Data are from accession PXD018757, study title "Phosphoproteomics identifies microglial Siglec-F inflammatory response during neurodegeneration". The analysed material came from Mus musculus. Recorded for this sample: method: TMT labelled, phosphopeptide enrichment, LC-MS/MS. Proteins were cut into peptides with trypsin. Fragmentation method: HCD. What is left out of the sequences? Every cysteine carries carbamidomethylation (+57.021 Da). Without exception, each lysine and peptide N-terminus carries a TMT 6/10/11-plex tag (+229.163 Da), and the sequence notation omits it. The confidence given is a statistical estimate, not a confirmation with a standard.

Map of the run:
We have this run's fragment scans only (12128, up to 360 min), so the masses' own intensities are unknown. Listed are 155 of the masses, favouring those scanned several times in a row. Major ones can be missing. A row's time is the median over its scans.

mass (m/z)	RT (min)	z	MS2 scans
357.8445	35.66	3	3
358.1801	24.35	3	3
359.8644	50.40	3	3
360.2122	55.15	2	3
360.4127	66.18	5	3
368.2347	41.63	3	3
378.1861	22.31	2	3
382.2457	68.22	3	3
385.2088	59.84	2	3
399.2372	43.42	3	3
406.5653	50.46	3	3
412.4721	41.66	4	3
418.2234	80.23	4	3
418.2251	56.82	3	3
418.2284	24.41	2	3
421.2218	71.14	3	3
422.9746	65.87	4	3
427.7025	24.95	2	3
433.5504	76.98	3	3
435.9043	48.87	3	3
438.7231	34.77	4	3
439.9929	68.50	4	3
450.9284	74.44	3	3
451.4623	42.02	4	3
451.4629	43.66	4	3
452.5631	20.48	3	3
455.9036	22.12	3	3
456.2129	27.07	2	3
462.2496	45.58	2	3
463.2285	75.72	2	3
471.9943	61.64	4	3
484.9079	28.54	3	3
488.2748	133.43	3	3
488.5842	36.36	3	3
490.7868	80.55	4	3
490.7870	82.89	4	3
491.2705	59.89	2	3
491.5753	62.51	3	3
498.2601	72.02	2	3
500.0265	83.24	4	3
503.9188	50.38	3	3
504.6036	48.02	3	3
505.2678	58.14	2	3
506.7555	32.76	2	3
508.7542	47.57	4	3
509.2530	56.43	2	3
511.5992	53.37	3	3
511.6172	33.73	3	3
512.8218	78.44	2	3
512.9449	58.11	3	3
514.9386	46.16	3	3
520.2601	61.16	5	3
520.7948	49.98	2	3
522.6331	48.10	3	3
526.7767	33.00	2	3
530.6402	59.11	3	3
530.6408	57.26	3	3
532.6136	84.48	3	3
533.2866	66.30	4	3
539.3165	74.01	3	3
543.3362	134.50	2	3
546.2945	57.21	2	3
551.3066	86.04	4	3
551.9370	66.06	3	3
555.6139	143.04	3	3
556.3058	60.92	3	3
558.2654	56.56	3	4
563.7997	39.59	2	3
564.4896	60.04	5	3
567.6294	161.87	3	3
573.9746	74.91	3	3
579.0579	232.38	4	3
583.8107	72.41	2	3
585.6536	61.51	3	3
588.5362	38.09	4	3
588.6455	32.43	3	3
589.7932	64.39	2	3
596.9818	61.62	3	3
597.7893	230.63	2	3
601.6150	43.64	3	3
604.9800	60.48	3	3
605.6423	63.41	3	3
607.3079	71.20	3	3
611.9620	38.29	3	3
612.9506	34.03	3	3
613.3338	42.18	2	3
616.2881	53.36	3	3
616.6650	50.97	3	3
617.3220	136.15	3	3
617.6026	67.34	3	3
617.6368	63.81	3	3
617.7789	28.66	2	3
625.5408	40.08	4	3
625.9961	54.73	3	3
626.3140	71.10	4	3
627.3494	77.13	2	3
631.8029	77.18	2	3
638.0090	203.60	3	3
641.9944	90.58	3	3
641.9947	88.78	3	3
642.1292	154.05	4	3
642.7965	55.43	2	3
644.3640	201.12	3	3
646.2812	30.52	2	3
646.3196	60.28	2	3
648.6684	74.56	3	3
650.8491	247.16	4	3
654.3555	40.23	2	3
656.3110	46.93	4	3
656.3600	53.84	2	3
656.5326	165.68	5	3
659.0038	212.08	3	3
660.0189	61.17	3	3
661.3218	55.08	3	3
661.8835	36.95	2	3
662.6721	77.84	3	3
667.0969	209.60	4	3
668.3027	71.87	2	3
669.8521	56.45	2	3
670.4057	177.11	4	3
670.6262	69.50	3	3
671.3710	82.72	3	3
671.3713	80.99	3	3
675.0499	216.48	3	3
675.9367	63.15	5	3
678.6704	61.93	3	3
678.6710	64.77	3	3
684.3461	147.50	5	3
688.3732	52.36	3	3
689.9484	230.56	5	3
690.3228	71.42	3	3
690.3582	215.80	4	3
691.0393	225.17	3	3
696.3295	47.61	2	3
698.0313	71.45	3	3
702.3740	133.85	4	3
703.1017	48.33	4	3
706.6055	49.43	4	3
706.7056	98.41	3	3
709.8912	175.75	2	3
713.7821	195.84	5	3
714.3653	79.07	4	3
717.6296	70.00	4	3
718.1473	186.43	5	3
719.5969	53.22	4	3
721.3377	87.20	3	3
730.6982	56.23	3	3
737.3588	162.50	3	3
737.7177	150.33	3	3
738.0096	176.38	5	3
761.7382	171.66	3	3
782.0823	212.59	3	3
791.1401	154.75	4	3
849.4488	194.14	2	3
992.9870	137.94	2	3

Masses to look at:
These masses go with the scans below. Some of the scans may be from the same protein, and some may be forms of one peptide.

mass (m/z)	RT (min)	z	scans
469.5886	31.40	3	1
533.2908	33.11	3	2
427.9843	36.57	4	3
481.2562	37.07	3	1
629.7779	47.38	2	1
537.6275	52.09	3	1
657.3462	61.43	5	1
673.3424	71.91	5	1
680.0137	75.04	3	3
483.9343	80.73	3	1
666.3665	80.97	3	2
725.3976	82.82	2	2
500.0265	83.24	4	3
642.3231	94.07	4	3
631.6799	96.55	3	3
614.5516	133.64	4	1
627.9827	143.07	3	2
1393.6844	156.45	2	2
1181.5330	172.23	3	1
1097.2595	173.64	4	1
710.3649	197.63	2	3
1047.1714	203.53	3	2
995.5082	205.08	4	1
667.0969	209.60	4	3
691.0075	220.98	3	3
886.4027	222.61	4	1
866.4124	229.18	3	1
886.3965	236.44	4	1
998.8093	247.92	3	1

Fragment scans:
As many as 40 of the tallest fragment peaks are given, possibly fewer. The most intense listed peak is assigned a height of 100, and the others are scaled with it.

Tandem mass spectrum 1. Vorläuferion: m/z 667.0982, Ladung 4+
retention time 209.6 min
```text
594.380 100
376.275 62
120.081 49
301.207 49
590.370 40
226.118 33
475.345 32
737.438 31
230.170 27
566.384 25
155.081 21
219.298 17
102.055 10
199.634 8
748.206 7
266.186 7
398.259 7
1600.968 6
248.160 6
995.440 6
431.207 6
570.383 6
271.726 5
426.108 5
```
Proposed peptide: APPVPGAVS[Phospho]GGSGEVDELFDVK
Certainty: about even, 50%
Could also be: APPVPGAVSGGS[Phospho]GEVDELFDVK, about even, 40%
Positional isomers that this scan does not fully resolve.
Protein: Coatomer subunit epsilon (Cope, O89079)
Annotation (top candidate): 102.055 = imm(E) | 120.081 = imm(F) | 155.081 = int(PG) | 226.118 = int(PGA) | 230.170 = intact tag | 301.207 = b1 | 376.275 = y1 | 398.259 = b2 | 475.345 = y2 | 566.384 = a4 | 590.370 = y3 | 594.380 = b4 | 737.438 = y4

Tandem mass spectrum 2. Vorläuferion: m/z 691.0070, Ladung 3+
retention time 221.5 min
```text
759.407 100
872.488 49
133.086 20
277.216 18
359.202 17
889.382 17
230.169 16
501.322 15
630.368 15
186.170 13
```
Proposed peptide: TGLEELVLSEMNS[Phospho]PSR
Certainty: more likely than not, 70%
Could also be: TGLEELVLS[Phospho]EMNSPSR, less likely, 15%
Positional isomers that this scan does not fully resolve.
Protein: GRIP1-associated protein 1 (Gripap1, Q8VD04)
Annotation (top candidate): 230.169 = intact tag | 359.202 = y3 | 501.322 = b3 | 630.368 = b4 | 759.407 = b5 | 872.488 = b6 | 889.382 = y8-H3PO4

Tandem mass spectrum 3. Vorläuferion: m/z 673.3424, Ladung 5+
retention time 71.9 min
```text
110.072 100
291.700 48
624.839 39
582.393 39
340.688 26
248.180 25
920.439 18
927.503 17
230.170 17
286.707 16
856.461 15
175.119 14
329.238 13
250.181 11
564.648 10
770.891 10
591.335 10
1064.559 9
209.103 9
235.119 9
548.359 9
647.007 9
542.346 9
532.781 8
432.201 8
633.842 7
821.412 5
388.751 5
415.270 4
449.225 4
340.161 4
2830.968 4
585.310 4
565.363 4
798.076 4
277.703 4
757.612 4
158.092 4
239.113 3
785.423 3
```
Proposed peptide: LRT[Phospho]PPPPLPHAHTPNQHHAASINS[Phospho]LNR
Certainty: more likely than not, 75%
Could also be: LRT[Phospho]PPPPLPHAHTPNQHHAAS[Phospho]INSLNR, less likely, 15%
Positional isomers that this scan does not fully resolve.
Protein: Teneurin-4 (Tenm4, Q3UHK6)
Annotation (top candidate): 110.072 = imm(H) | 158.092 = y1-NH3 | 175.119 = y1 | 209.103 = int(HA) | 230.170 = intact tag | 235.119 = int(PH) | 239.113 = int(HT) | 250.181 = b2^2 | 291.700 = b3-H3PO4^2 | 340.161 = int(PNQ) | 340.688 = b3^2 | 388.751 = b5-H3PO4^2 | 532.781 = y10-H3PO4^2 | 542.346 = b8-H3PO4^2 | 582.393 = b3-H3PO4 | 585.310 = y5-H3PO4 | 591.335 = b8^2 | 770.891 = y14-H3PO4^2 | 785.423 = y7-H3PO4 | 821.412 = y15-H3PO4^2 | 856.461 = b5-H2O | 927.503 = y9-H3PO4 | 1064.559 = y10-H3PO4

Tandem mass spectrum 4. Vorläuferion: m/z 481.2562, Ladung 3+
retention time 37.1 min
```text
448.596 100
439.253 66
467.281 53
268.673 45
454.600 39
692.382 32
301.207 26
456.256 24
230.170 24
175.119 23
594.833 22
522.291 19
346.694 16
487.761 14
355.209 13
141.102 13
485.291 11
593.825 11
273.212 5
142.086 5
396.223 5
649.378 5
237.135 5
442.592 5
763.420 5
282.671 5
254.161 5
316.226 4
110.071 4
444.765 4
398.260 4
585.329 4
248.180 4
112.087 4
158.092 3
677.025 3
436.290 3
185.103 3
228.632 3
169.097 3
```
Proposed peptide: APS[Phospho]PAPRPPSR
Certainty: almost certain, 99%
Could also be: -
Protein: G protein-regulated inducer of neurite outgrowth 1 (Gprin1, Q3UNH4)
Annotation: 112.087 = imm(R-NH3) | 141.102 = int(PA-CO) | 158.092 = y1-NH3 | 169.097 = int(PA) | 175.119 = y1 | 228.632 = y4^2 | 230.170 = intact tag | 254.161 = int(PR) | 273.212 = a1 | 301.207 = b1 | 346.694 = y6-NH3^2 | 355.209 = y6^2 | 398.260 = b2 | 439.253 = y8^2 | 444.765 = b7-H3PO4^2 | 448.596 = parent-H3PO4^3 | 456.256 = y4 | 467.281 = b3-H3PO4 | 522.291 = y10-H3PO4^2 | 585.329 = b10-H3PO4^2 | 692.382 = y6-NH3 | 763.420 = y7-NH3

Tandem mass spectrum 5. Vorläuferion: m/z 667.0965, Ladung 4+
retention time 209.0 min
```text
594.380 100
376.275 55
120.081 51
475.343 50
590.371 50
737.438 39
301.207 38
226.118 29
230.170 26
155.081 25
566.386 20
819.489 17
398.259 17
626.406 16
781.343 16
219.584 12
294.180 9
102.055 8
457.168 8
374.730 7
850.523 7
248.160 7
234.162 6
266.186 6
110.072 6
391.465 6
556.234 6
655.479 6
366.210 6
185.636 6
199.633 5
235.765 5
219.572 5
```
Proposed peptide: APPVPGAVS[Phospho]GGSGEVDELFDVK
Certainty: about even, 55%
Could also be: APPVPGAVSGGS[Phospho]GEVDELFDVK, less likely, 35%
Positional isomers that this scan does not fully resolve.
Protein: Coatomer subunit epsilon (Cope, O89079)
Annotation (top candidate): 102.055 = imm(E) | 120.081 = imm(F) | 155.081 = int(PG) | 226.118 = int(PGA) | 230.170 = intact tag | 294.180 = int(PPV) | 301.207 = b1 | 376.275 = y1 | 398.259 = b2 | 475.343 = y2 | 566.386 = a4 | 590.371 = y3 | 594.380 = b4 | 737.438 = y4 | 819.489 = b7 | 850.523 = y5

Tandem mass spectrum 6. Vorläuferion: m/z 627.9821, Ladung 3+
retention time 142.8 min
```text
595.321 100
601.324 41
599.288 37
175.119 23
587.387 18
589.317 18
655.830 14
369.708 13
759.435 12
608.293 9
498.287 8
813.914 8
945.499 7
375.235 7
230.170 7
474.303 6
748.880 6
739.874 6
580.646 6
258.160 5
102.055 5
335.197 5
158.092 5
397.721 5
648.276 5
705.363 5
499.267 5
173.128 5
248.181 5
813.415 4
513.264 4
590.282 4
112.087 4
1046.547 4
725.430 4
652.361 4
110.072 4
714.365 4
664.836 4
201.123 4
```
Proposed peptide: ERPGS[Phospho]TGEGDLVSLR
Certainty: almost certain, 99%
Could also be: -
Protein: G protein-regulated inducer of neurite outgrowth 1 (Gprin1, Q3UNH4)
Annotation: 102.055 = imm(E) | 112.087 = imm(R-NH3) | 158.092 = y1-NH3 | 173.128 = int(SL-CO) | 175.119 = y1 | 201.123 = int(SL) | 230.170 = intact tag | 258.160 = b2^2 | 335.197 = b4^2 | 369.708 = b5-H3PO4^2 | 375.235 = y3 | 474.303 = y4 | 498.287 = b2-NH3 | 513.264 = b8-H3PO4^2 | 587.387 = y5 | 595.321 = parent-H3PO4^3 | 599.288 = b10-H3PO4^2 | 648.276 = b10^2 | 652.361 = b4-NH3 | 655.830 = b11-H3PO4^2 | 705.363 = b12-H3PO4^2 | 748.880 = b13-H3PO4^2 | 759.435 = y7 | 945.499 = y9 | 1046.547 = y10

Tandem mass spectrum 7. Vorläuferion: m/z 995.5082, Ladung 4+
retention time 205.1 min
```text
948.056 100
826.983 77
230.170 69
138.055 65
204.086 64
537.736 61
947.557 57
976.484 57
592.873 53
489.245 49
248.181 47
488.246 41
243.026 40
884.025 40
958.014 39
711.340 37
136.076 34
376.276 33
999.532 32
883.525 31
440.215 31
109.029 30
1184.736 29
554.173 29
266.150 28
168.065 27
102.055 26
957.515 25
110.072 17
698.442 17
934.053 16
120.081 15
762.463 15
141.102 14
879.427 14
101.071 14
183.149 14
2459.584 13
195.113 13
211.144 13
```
Proposed peptide: QLGLAKDPLEEIQPLNDLDESQPPAPGS[Phospho]PESR
Certainty: highly likely, 90%
Could also be: -
Protein: Microtubule-associated serine/threonine-protein kinase 3 (Mast3, Q3U214)
Annotation: 101.071 = imm(Q) | 102.055 = imm(E) | 230.170 = intact tag | 266.150 = int(PPA) | 440.215 = y9-H3PO4^2 | 488.246 = y4 | 537.736 = y10^2 | 592.873 = b7^2 | 711.340 = y7-H3PO4 | 762.463 = b10^2 | 826.983 = b11^2 | 879.427 = y9-H3PO4 | 883.525 = b12^2 | 884.025 = b12^2 iso1 | 947.557 = b13^2 | 948.056 = b13^2 iso1 | 976.484 = y10-H3PO4 | 1184.736 = b7

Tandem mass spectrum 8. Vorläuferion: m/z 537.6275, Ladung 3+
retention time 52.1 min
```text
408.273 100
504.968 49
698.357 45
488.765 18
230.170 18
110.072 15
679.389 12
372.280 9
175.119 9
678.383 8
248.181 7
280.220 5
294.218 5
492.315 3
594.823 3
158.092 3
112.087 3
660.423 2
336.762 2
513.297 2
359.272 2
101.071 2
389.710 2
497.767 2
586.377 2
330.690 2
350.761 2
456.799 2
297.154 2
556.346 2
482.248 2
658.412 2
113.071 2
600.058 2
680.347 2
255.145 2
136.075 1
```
Proposed peptide: KLDPAQS[Phospho]ASR
Certainty: more likely than not, 80%
Could also be: KLDPAQSAS[Phospho]R, less likely, 15%
Positional isomers that this scan does not fully resolve.
Protein: Spectrin alpha chain, non-erythrocytic 1 (Sptan1, P16546)
Annotation (top candidate): 101.071 = imm(Q) | 112.087 = imm(R-NH3) | 158.092 = y1-NH3 | 175.119 = y1 | 230.170 = intact tag | 294.218 = b1^2 | 297.154 = int(PAQ) | 350.761 = b2^2 | 408.273 = b3^2 | 456.799 = b4^2 | 492.315 = b5^2 | 504.968 = parent-H3PO4^3 | 556.346 = b6^2 | 698.357 = y7-H3PO4

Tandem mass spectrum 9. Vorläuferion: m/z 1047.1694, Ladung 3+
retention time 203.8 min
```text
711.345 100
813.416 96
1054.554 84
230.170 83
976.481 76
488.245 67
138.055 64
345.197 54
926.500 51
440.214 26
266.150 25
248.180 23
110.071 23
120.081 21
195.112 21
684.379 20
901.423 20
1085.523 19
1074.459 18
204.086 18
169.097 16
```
Proposed peptide: DPLEEIQPLNDLDESQPPAPGS[Phospho]PESR
Certainty: highly likely, 90%
Could also be: -
Protein: Microtubule-associated serine/threonine-protein kinase 3 (Mast3, Q3U214)
Annotation: 169.097 = int(PA) | 195.112 = int(PP) | 230.170 = intact tag | 266.150 = int(PPA) | 345.197 = b1 | 440.214 = y9-H3PO4^2 | 488.245 = y4 | 684.379 = b4 | 711.345 = y7-H3PO4 | 813.416 = b5 | 926.500 = b6 | 976.481 = y10-H3PO4 | 1054.554 = b7 | 1074.459 = y10

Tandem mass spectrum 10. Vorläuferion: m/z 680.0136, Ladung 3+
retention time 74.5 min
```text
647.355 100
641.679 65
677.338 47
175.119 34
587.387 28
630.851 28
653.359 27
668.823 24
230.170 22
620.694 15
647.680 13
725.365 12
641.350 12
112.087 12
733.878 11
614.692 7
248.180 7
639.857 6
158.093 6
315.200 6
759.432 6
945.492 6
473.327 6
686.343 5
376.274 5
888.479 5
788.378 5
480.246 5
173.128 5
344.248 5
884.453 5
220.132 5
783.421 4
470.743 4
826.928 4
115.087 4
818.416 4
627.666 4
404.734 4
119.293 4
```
Proposed peptide: RERPGST[Phospho]GEGDLVSLR
Certainty: about even, 50%
Could also be: RERPGS[Phospho]TGEGDLVSLR, about even, 50%
Positional isomers that this scan does not fully resolve.
Protein: G protein-regulated inducer of neurite outgrowth 1 (Gprin1, Q3UNH4)
Annotation (top candidate): 112.087 = imm(R-NH3) | 158.093 = y1-NH3 | 175.119 = y1 | 230.170 = intact tag | 404.734 = b5-NH3^2 | 587.387 = y5 | 647.355 = parent-H3PO4^3 | 668.823 = b10^2 | 677.338 = b11-H3PO4^2 | 733.878 = b12-H3PO4^2 | 759.432 = y7 | 783.421 = b13-H3PO4^2 | 826.928 = b14-H3PO4^2 | 888.479 = y8 | 945.492 = y9

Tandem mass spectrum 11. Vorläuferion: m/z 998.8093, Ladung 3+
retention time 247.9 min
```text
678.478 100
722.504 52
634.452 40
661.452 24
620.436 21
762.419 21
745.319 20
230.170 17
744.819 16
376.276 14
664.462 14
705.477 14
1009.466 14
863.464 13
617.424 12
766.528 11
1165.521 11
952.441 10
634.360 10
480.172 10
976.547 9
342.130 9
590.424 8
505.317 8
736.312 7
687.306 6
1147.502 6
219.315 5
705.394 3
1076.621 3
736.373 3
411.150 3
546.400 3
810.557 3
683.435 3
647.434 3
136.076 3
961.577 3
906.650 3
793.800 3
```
Proposed peptide: YVEDTDGSS[Phospho]PEDLMAVLTGAEEK
Certainty: more likely than not, 75%
Could also be: YVEDTDGS[Phospho]SPEDLMAVLTGAEEK, less likely, 10%
Positional isomers that this scan does not fully resolve.
Protein: Reticulon-3 (Rtn3, Q9ES97)
Annotation (top candidate): 136.076 = imm(Y) | 230.170 = intact tag | 342.130 = int(PED) | 376.276 = y1 | 505.317 = y2 | 634.360 = y3 | 705.394 = y4 | 736.373 = b4 | 762.419 = y5 | 863.464 = y6 | 952.441 = b6 | 976.547 = y7 | 1009.466 = b7 | 1165.521 = b9-H3PO4

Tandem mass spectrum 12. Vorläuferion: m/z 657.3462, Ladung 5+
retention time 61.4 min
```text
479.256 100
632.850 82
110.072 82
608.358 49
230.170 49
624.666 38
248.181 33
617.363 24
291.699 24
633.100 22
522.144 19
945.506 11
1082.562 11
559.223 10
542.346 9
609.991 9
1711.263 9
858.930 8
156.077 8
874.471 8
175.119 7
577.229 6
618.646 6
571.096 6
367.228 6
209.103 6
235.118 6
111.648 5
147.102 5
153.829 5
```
Proposed peptide: LRT[Phospho]PPPPLPHAHTPNQHHAASINSLNR
Certainty: about even, 60%
Could also be: -
Protein: Teneurin-4 (Tenm4, Q3UHK6), if the peptide is right
Annotation: 110.072 = imm(H) | 175.119 = y1 | 230.170 = intact tag | 291.699 = b3-H3PO4^2 | 542.346 = b8-H3PO4^2 | 874.471 = b5 | 945.506 = y9 | 1082.562 = y10

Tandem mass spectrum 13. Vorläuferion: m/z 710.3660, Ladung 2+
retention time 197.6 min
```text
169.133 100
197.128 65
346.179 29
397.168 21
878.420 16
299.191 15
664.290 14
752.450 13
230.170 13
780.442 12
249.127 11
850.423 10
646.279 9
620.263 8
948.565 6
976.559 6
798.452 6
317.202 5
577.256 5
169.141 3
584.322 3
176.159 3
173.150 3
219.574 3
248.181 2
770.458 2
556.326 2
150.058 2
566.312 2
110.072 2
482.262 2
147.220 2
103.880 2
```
Proposed peptide: S[Phospho]PTSPVPVPVM
Certainty: more likely than not, 80%
Could also be: SPTS[Phospho]PVPVPVM, less likely, 5%
Positional isomers that this scan does not fully resolve.
Protein: Protein kinase C gamma type (Prkcg, P63318)
Annotation (top candidate): 150.058 = y1 | 230.170 = intact tag | 249.127 = y2 | 346.179 = y3 | 397.168 = b1 | 482.262 = int(PTSPV) | 577.256 = b3-H2O | 584.322 = b4-H3PO4 | 664.290 = b4-H2O | 780.442 = b6-H3PO4 | 850.423 = a6 | 878.420 = b6 | 976.559 = b8-H3PO4

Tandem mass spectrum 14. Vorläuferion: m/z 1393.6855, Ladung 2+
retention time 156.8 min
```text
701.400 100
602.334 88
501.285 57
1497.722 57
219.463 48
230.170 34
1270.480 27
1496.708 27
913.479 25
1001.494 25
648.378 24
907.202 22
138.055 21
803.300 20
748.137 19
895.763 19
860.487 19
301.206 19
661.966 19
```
Proposed peptide: AAETVPDLPS[Phospho]PPTEAPAPASNTSTR
Certainty: highly likely, 85%
Could also be: -
Protein: TOM1-like protein 2 (Tom1l2, Q5SRX1)
Annotation: 230.170 = intact tag | 301.206 = b1 | 501.285 = b3 | 602.334 = b4 | 701.400 = b5 | 913.479 = b7 | 1001.494 = y10

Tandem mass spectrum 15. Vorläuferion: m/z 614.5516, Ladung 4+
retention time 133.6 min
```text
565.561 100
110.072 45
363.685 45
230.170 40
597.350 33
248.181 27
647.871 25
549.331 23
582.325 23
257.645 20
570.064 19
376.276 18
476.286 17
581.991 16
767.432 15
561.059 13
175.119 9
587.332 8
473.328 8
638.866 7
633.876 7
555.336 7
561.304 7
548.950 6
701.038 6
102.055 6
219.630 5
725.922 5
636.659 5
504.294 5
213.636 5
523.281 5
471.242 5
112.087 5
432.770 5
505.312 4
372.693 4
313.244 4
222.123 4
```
Proposed peptide: YKNSLETVGT[Phospho]PDS[Phospho]GRGR
Certainty: highly likely, 95%
Could also be: YKNSLET[Phospho]VGTPDS[Phospho]GRGR, less likely, 5%
Positional isomers that this scan does not fully resolve.
Protein: Synaptotagmin-7 (Syt7, Q9R0N7)
Annotation (top candidate): 102.055 = imm(E) | 112.087 = imm(R-NH3) | 175.119 = y1 | 230.170 = intact tag | 257.645 = y5-H3PO4^2 | 363.685 = y7-H3PO4^2 | 432.770 = b3^2 | 476.286 = b4^2 | 597.350 = b6^2 | 638.866 = b7-H2O^2 | 647.871 = b7^2 | 725.922 = b9^2 | 767.432 = b10-H3PO4^2

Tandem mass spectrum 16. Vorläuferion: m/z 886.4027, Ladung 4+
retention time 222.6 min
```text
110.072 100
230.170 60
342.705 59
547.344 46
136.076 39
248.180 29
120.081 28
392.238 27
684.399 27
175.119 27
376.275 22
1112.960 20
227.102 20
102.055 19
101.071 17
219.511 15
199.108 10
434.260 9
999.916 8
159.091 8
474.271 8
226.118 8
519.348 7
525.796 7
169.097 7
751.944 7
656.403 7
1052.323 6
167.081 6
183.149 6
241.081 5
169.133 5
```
Proposed peptide: FGIHVY[Phospho]QFPECDSDEDEDFKQQDR
Certainty: about even, 60%
Could also be: FGIHVYQFPECDS[Phospho]DEDEDFKQQDR, less likely, 25%
Positional isomers that this scan does not fully resolve.
Protein: Septin-5 (Septin5, Q9Z2Q6)
Annotation (top candidate): 101.071 = imm(Q) | 102.055 = imm(E) | 110.072 = imm(H) | 120.081 = imm(F) | 136.076 = imm(Y) | 175.119 = y1 | 199.108 = int(PE-CO) | 227.102 = int(PE) | 230.170 = intact tag | 342.705 = b4^2 | 392.238 = b5^2 | 434.260 = b2 | 519.348 = a3 | 525.796 = y6^2 | 547.344 = b3 | 656.403 = a4 | 684.399 = b4 | 999.916 = y14-NH3^2 | 1112.960 = y16-NH3^2

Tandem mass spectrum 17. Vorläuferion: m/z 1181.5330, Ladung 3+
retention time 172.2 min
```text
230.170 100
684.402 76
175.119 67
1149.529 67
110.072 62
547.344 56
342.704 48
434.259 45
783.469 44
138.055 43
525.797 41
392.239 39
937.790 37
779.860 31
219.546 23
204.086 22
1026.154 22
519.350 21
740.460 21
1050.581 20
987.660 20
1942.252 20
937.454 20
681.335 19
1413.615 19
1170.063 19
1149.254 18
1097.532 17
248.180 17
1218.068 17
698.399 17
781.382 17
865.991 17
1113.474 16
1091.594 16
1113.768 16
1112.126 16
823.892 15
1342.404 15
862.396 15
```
Proposed peptide: FGIHVYQFPECDS[Phospho]DEDEDFKQQDR
Certainty: about even, 55%
Could also be: FGIHVY[Phospho]QFPECDSDEDEDFKQQDR, less likely, 35%
Positional isomers that this scan does not fully resolve.
Protein: Septin-5 (Septin5, Q9Z2Q6)
Annotation (top candidate): 110.072 = imm(H) | 175.119 = y1 | 230.170 = intact tag | 342.704 = b4^2 | 392.239 = b5^2 | 434.259 = b2 | 519.350 = a3 | 525.797 = y6^2 | 547.344 = b3 | 684.402 = b4 | 783.469 = b5 | 1050.581 = y6

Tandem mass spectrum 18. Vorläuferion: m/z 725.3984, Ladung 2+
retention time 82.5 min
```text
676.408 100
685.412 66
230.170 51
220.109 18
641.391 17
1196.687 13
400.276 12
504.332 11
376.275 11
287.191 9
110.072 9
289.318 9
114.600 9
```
Proposed peptide: GLS[Phospho]LEHQK
Certainty: almost certain, 99%
Could also be: -
Protein: Protein MTSS 2 (Mtss2, Q6P9S0)
Annotation: 110.072 = imm(H) | 230.170 = intact tag | 287.191 = b1 | 376.275 = y1 | 400.276 = b2 | 504.332 = y2 | 641.391 = y3 | 676.408 = parent-H3PO4^2

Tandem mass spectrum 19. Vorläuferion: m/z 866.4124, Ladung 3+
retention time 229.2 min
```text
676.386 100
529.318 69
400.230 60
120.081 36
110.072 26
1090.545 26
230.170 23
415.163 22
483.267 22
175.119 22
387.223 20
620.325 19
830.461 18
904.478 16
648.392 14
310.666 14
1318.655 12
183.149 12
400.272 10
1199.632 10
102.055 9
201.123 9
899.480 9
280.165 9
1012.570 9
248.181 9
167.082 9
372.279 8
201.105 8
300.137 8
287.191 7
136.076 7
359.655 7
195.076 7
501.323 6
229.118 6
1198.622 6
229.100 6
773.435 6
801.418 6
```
Proposed peptide: GIEFPMADLDALS[Phospho]PIHT[Phospho]PQR
Certainty: almost certain, 99%
Could also be: -
Protein: TOM1-like protein 2 (Tom1l2, Q5SRX1)
Annotation: 102.055 = imm(E) | 110.072 = imm(H) | 120.081 = imm(F) | 175.119 = y1 | 201.105 = int(PM-CO) | 201.123 = int(DL-CO) | 229.100 = int(PM) | 229.118 = int(DL) | 230.170 = intact tag | 287.191 = b1 | 300.137 = int(PMA) | 310.666 = y5-H3PO4^2 | 359.655 = y5^2 | 372.279 = a2 | 400.230 = y3 | 400.272 = b2 | 415.163 = int(PMAD) | 483.267 = y4-H3PO4 | 501.323 = a3 | 529.318 = b3 | 620.325 = y5-H3PO4 | 648.392 = a4 | 676.386 = b4 | 773.435 = b5 | 830.461 = y7-H3PO4 | 904.478 = b6 | 1090.545 = b8 | 1318.655 = b10

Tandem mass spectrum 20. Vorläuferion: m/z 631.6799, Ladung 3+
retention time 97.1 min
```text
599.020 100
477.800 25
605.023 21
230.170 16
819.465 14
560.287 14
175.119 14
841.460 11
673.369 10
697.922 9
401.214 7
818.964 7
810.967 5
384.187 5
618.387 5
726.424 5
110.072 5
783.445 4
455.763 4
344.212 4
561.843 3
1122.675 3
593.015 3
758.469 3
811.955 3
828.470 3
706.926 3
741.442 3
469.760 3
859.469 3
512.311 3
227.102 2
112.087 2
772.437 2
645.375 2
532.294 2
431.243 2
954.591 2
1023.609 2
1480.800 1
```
Proposed peptide: NSELVS[Phospho]PVKPER
Certainty: almost certain, 99%
Could also be: -
Protein: G protein-regulated inducer of neurite outgrowth 1 (Gprin1, Q3UNH4)
Annotation: 112.087 = imm(R-NH3) | 175.119 = y1 | 227.102 = int(PE) | 230.170 = intact tag | 344.212 = b1 | 384.187 = y3-NH3 | 401.214 = y3 | 431.243 = b2 | 477.800 = y6^2 | 512.311 = y7-H3PO4^2 | 532.294 = a3 | 560.287 = b3 | 561.843 = y8-H3PO4^2 | 599.020 = parent-H3PO4^3 | 618.387 = y9-H3PO4^2 | 645.375 = a4 | 673.369 = b4 | 697.922 = b9-H3PO4^2 | 726.424 = y11-H3PO4^2 | 741.442 = y4-NH3 | 758.469 = y4 | 772.437 = b5 | 810.967 = b11-H3PO4^2 | 841.460 = b6-H3PO4 | 954.591 = y6 | 1023.609 = y7-H3PO4 | 1122.675 = y8-H3PO4

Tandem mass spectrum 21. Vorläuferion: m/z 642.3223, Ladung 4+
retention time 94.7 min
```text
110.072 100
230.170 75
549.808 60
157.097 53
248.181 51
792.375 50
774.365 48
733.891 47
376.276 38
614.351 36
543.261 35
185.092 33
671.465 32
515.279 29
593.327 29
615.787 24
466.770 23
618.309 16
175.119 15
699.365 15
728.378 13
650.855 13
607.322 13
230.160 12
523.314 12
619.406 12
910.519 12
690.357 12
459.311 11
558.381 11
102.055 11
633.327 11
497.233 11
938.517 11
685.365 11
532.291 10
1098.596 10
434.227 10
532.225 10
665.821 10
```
Proposed peptide: M[Oxidation]GPSSSPIPSPSPS[Phospho]PTDSKR
Certainty: highly likely, 95%
Could also be: -
Protein: Protein kinase C gamma type (Prkcg, P63318)
Annotation: 175.119 = y1 | 230.170 = intact tag | 434.227 = b2 | 466.770 = y6^2 | 549.808 = y8-H3PO4^2 | 593.327 = y9-H3PO4^2 | 618.309 = b4 | 619.406 = y3 | 685.365 = y11-H3PO4^2 | 728.378 = b6-CH4SO | 733.891 = y12-H3PO4^2 | 774.365 = b6-H2O | 792.375 = b6 | 938.517 = b8-CH4SO | 1098.596 = y8-H3PO4

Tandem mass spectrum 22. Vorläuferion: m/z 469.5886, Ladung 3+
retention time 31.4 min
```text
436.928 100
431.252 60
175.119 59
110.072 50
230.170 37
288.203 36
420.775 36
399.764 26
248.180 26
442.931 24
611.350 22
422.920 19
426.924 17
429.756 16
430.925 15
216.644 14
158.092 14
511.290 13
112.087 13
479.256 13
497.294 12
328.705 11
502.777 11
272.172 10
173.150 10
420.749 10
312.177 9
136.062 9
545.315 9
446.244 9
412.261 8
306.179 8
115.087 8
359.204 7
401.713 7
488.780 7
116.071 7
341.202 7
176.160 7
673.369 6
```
Proposed peptide: RS[Phospho]SRPPEIR
Certainty: about even, 55%
Could also be: RSS[Phospho]RPPEIR, less likely, 35%
Positional isomers that this scan does not fully resolve.
Protein: RAS guanyl-releasing protein 2 (Rasgrp2, Q9QUG9)
Annotation (top candidate): 112.087 = imm(R-NH3) | 158.092 = y1-NH3 | 175.119 = y1 | 230.170 = intact tag | 288.203 = y2 | 306.179 = y5^2 | 436.928 = parent-H3PO4^3 | 511.290 = b7-H3PO4^2 | 611.350 = y5

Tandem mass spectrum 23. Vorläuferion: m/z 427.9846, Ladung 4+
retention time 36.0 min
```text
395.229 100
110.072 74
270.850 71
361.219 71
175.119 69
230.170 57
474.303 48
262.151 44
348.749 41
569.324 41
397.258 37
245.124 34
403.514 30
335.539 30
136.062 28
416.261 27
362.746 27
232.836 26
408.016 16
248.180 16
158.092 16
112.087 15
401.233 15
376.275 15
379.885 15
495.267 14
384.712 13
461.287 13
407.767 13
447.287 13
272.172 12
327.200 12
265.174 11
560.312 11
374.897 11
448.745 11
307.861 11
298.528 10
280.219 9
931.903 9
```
Proposed peptide: KHS[Phospho]QTDLVSR
Certainty: almost certain, 98%
Could also be: -
Protein: Tumor protein p53-inducible protein 11 (Trp53i11, Q4QQM4)
Annotation: 110.072 = imm(H) | 112.087 = imm(R-NH3) | 158.092 = y1-NH3 | 175.119 = y1 | 230.170 = intact tag | 245.124 = y2-NH3 | 262.151 = y2 | 361.219 = y3 | 362.746 = b2^2 | 397.258 = b3-H3PO4^2 | 461.287 = b4-H3PO4^2 | 474.303 = y4 | 569.324 = b6-H3PO4^2

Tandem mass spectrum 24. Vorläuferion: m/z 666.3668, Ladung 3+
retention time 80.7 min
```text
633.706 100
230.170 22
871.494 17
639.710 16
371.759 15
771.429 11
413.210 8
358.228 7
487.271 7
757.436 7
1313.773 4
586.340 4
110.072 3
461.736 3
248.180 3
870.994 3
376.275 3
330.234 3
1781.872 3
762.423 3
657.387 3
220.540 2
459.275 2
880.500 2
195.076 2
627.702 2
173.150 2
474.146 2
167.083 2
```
Proposed peptide: QEVTGSSAVS[Phospho]PIRK
Certainty: about even, 50%
Could also be: QEVT[Phospho]GSSAVSPIRK, less likely, 15%; QEVTGSS[Phospho]AVSPIRK, less likely, 15%; QEVTGS[Phospho]SAVSPIRK, less likely, 10%
Positional isomers that this scan does not fully resolve.
Protein: Connector enhancer of kinase suppressor of ras 2 (Cnksr2, Q80YA9)
Annotation (top candidate): 230.170 = intact tag | 330.234 = a1 | 358.228 = b1 | 371.759 = y4^2 | 376.275 = y1 | 459.275 = a2 | 487.271 = b2 | 586.340 = b3 | 633.706 = parent-H3PO4^3 | 657.387 = y11-H3PO4^2 | 762.423 = b13-H3PO4^2 | 1313.773 = y11-H3PO4

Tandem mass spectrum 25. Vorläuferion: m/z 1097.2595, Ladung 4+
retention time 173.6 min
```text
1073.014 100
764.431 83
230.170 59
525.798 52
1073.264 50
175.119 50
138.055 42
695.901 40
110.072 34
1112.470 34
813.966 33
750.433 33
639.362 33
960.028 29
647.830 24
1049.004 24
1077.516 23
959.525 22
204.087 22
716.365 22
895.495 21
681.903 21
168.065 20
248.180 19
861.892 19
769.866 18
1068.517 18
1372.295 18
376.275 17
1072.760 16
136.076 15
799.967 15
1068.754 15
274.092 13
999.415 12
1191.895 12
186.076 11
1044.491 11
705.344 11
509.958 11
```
Proposed peptide: EEIDKFGIHVYQFPECDS[Phospho]DEDEDFKQQDR
Certainty: almost certain, 99%
Could also be: -
Protein: Septin-5 (Septin5, Q9Z2Q6)
Annotation: 110.072 = imm(H) | 136.076 = imm(Y) | 175.119 = y1 | 230.170 = intact tag | 509.958 = b9^3 | 525.798 = y6^2 | 639.362 = b7^2 | 647.830 = y8^2 | 695.901 = b8^2 | 705.344 = y9^2 | 716.365 = b4 | 764.431 = b9^2 | 769.866 = y10^2 | 813.966 = b10^2 | 861.892 = y12-H3PO4^2 | 895.495 = b11^2 | 959.525 = b12^2 | 960.028 = b12^2 iso1 | 999.415 = y21^3 | 1072.760 = parent-H3PO4^4 | 1112.470 = y16-H3PO4^2

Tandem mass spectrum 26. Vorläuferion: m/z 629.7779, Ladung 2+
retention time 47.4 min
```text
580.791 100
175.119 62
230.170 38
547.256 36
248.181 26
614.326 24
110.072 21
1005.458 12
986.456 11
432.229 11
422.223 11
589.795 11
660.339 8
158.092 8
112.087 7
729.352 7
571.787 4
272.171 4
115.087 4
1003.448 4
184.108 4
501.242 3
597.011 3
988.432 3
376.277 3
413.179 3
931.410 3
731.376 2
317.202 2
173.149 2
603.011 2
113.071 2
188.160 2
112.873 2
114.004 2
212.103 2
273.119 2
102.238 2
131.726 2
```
Proposed peptide: SDDIAS[Phospho]ADR
Certainty: almost certain, 99%
Could also be: -
Protein: CaM kinase-like vesicle-associated protein (Camkv, Q3UHL1)
Annotation: 112.087 = imm(R-NH3) | 158.092 = y1-NH3 | 175.119 = y1 | 230.170 = intact tag | 273.119 = y2-NH3 | 317.202 = b1 | 432.229 = b2 | 501.242 = y5-H3PO4 | 547.256 = b3 | 580.791 = parent-H3PO4^2 | 614.326 = y6-H3PO4 | 660.339 = b4 | 729.352 = y7-H3PO4 | 731.376 = b5 | 986.456 = b8-H3PO4

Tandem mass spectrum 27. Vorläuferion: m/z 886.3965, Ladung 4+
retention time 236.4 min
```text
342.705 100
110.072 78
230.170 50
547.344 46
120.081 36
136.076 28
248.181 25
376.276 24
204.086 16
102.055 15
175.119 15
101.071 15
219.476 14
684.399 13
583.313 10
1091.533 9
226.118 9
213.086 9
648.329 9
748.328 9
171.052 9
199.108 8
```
Proposed peptide: FGIHVY[Phospho]QFPECDSDEDEDFKQQDR
Certainty: about even, 40%
Could also be: FGIHVYQFPECDS[Phospho]DEDEDFKQQDR, less likely, 15%
Positional isomers that this scan does not fully resolve.
Protein: Septin-5 (Septin5, Q9Z2Q6), if the peptide is right
Annotation (top candidate): 101.071 = imm(Q) | 102.055 = imm(E) | 110.072 = imm(H) | 120.081 = imm(F) | 136.076 = imm(Y) | 175.119 = y1 | 230.170 = intact tag | 342.705 = b4^2 | 547.344 = b3 | 583.313 = y7^2 | 684.399 = b4

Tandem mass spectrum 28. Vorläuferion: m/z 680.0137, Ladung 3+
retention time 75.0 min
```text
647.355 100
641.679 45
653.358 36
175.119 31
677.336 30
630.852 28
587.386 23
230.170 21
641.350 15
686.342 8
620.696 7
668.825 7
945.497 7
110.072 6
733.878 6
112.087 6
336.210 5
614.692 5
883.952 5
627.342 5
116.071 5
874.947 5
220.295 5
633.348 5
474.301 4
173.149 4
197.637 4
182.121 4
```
Proposed peptide: RERPGS[Phospho]TGEGDLVSLR
Certainty: about even, 45%
Could also be: RERPGST[Phospho]GEGDLVSLR, about even, 40%
Positional isomers that this scan does not fully resolve.
Protein: G protein-regulated inducer of neurite outgrowth 1 (Gprin1, Q3UNH4)
Annotation (top candidate): 112.087 = imm(R-NH3) | 175.119 = y1 | 230.170 = intact tag | 336.210 = b3^2 | 474.301 = y4 | 587.386 = y5 | 647.355 = parent-H3PO4^3 | 677.336 = b11-H3PO4^2 | 733.878 = b12-H3PO4^2 | 945.497 = y9

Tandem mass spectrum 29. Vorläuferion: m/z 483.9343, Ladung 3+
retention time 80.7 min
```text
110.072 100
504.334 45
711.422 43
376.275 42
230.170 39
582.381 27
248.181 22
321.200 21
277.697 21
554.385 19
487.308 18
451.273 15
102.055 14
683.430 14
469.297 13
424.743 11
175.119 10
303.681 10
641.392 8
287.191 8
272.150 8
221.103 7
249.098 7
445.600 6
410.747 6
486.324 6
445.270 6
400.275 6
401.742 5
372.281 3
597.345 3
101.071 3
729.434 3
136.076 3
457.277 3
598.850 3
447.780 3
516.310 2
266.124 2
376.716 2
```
Same neutral mass as scan 18, at another charge, but 2 min earlier. The peaks in common include scan 18's b1, b2, y1, y2 and y3.
Proposed peptide: GLS[Phospho]LEHQK
Certainty: almost certain, 99%
Could also be: -
Protein: Protein MTSS 2 (Mtss2, Q6P9S0)
Annotation: 101.071 = imm(Q) | 102.055 = imm(E) | 110.072 = imm(H) | 230.170 = intact tag | 266.124 = int(HQ) | 287.191 = b1 | 321.200 = y3^2 | 372.281 = a2 | 376.275 = y1 | 376.716 = y4-H2O^2 | 400.275 = b2 | 424.743 = b6-H3PO4^2 | 451.273 = parent-H3PO4^3 | 469.297 = b3-H3PO4 | 486.324 = y2-H2O | 487.308 = y2-NH3 | 504.334 = y2 | 582.381 = b4-H3PO4 | 641.392 = y3 | 711.422 = b5-H3PO4

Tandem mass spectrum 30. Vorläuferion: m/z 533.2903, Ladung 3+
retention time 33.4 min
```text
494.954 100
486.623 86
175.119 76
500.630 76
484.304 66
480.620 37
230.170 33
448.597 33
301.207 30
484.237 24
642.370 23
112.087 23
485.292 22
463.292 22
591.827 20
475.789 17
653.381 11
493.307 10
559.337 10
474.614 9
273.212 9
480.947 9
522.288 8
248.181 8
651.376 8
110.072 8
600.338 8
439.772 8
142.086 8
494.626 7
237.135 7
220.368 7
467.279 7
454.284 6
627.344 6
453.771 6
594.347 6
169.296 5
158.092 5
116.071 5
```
Proposed peptide: APSPAPRPPS[Phospho]RR
Certainty: highly likely, 90%
Could also be: -
Protein: G protein-regulated inducer of neurite outgrowth 1 (Gprin1, Q3UNH4)
Annotation: 112.087 = imm(R-NH3) | 158.092 = y1-NH3 | 175.119 = y1 | 230.170 = intact tag | 273.212 = a1 | 301.207 = b1 | 453.771 = b7^2 | 467.279 = b3-H2O | 485.292 = b3 | 500.630 = parent-H3PO4^3 | 594.347 = y5-H3PO4 | 600.338 = y11-H3PO4^2 | 653.381 = b5

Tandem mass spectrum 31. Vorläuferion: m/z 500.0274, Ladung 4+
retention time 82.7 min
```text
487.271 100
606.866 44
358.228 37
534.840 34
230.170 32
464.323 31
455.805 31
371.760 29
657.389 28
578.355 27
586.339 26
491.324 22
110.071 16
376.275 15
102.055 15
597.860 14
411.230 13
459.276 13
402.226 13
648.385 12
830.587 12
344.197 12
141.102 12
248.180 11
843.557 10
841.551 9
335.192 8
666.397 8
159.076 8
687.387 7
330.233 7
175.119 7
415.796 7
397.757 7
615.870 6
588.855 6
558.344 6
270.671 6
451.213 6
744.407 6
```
Proposed peptide: QEVTGSSAVS[Phospho]PIRK
Certainty: almost certain, 98%
Could also be: -
Protein: Connector enhancer of kinase suppressor of ras 2 (Cnksr2, Q80YA9)
Annotation: 102.055 = imm(E) | 159.076 = int(TG) | 230.170 = intact tag | 330.233 = a1 | 358.228 = b1 | 371.760 = y4^2 | 376.275 = y1 | 455.805 = y6-H3PO4^2 | 459.276 = a2 | 487.271 = b2 | 491.324 = y7-H3PO4^2 | 534.840 = y8-H3PO4^2 | 558.344 = a3 | 578.355 = y9-H3PO4^2 | 586.339 = b3 | 606.866 = y10-H3PO4^2 | 657.389 = y11-H3PO4^2 | 687.387 = b4 | 744.407 = b5

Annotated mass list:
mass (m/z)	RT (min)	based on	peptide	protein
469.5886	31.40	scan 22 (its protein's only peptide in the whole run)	RS[Phospho]SRPPEIR (site uncertain)	Rasgrp2 (rests on one peptide)
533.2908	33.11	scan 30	APSPAPRPPS[Phospho]RR	Gprin1
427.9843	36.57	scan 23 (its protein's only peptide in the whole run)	KHS[Phospho]QTDLVSR	Trp53i11 (rests on one peptide)
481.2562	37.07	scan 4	APS[Phospho]PAPRPPSR	Gprin1
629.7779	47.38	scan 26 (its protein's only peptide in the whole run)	SDDIAS[Phospho]ADR	Camkv (rests on one peptide)
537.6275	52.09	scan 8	KLDPAQS[Phospho]ASR (site uncertain)	Sptan1
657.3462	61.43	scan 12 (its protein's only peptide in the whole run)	LRT[Phospho]PPPPLPHAHTPNQHHAASINSLNR (uncertain)	Tenm4, if the peptide is right (rests on one peptide)
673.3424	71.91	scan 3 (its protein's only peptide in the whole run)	LRT[Phospho]PPPPLPHAHTPNQHHAASINS[Phospho]LNR (site uncertain)	Tenm4 (rests on one peptide)
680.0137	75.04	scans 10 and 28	RERPGST[Phospho]GEGDLVSLR (site uncertain)	Gprin1
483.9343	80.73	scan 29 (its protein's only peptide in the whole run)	GLS[Phospho]LEHQK	Mtss2 (rests on one peptide)
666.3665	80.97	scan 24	QEVTGSSAVS[Phospho]PIRK (site uncertain)	Cnksr2
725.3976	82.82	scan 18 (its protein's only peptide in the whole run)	GLS[Phospho]LEHQK	Mtss2 (rests on one peptide)
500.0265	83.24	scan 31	QEVTGSSAVS[Phospho]PIRK	Cnksr2
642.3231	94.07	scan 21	M[Oxidation]GPSSSPIPSPSPS[Phospho]PTDSKR	Prkcg
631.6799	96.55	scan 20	NSELVS[Phospho]PVKPER	Gprin1
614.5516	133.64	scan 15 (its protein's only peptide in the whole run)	YKNSLETVGT[Phospho]PDS[Phospho]GRGR (site uncertain)	Syt7 (rests on one peptide)
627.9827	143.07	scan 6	ERPGS[Phospho]TGEGDLVSLR	Gprin1
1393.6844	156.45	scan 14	AAETVPDLPS[Phospho]PPTEAPAPASNTSTR	Tom1l2
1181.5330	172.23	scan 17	FGIHVYQFPECDS[Phospho]DEDEDFKQQDR (site uncertain)	Septin5
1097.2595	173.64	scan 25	EEIDKFGIHVYQFPECDS[Phospho]DEDEDFKQQDR	Septin5
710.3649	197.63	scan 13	S[Phospho]PTSPVPVPVM (site uncertain)	Prkcg
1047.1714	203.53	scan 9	DPLEEIQPLNDLDESQPPAPGS[Phospho]PESR	Mast3
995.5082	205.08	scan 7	QLGLAKDPLEEIQPLNDLDESQPPAPGS[Phospho]PESR	Mast3
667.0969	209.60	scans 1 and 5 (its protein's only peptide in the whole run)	APPVPGAVS[Phospho]GGSGEVDELFDVK (site uncertain)	Cope (rests on one peptide)
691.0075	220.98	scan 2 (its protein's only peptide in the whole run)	TGLEELVLSEMNS[Phospho]PSR (site uncertain)	Gripap1 (rests on one peptide)
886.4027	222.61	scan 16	FGIHVY[Phospho]QFPECDSDEDEDFKQQDR (site uncertain)	Septin5
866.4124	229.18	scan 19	GIEFPMADLDALS[Phospho]PIHT[Phospho]PQR	Tom1l2
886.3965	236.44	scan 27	FGIHVY[Phospho]QFPECDSDEDEDFKQQDR (only a guess)	Septin5, if the peptide is right
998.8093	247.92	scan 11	YVEDTDGSS[Phospho]PEDLMAVLTGAEEK (site uncertain)	Rtn3

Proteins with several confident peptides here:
- Scans 4, 6, 10, 20, 28 and 30: 5 peptides of G protein-regulated inducer of neurite outgrowth 1 (Gprin1, Q3UNH4). These scans cover residues 214-229, 364-375 and 762-773 of its 932 residues.
- Scans 7 and 9: 2 peptides of Microtubule-associated serine/threonine-protein kinase 3 (Mast3, Q3U214). These scans cover residues 343-374 of its 1321 residues.
- Scans 13 and 21: 2 peptides of Protein kinase C gamma type (Prkcg, P63318). These scans cover residues 317-336 and 687-697 of its 697 residues.
- Scans 14 and 19: 2 peptides of TOM1-like protein 2 (Tom1l2, Q5SRX1). These scans cover residues 148-167 and 470-494 of its 507 residues.
- Scans 16, 17 and 25: 2 peptides of Septin-5 (Septin5, Q9Z2Q6). These scans cover residues 208-236 of its 369 residues. Scan 27 may belong here too.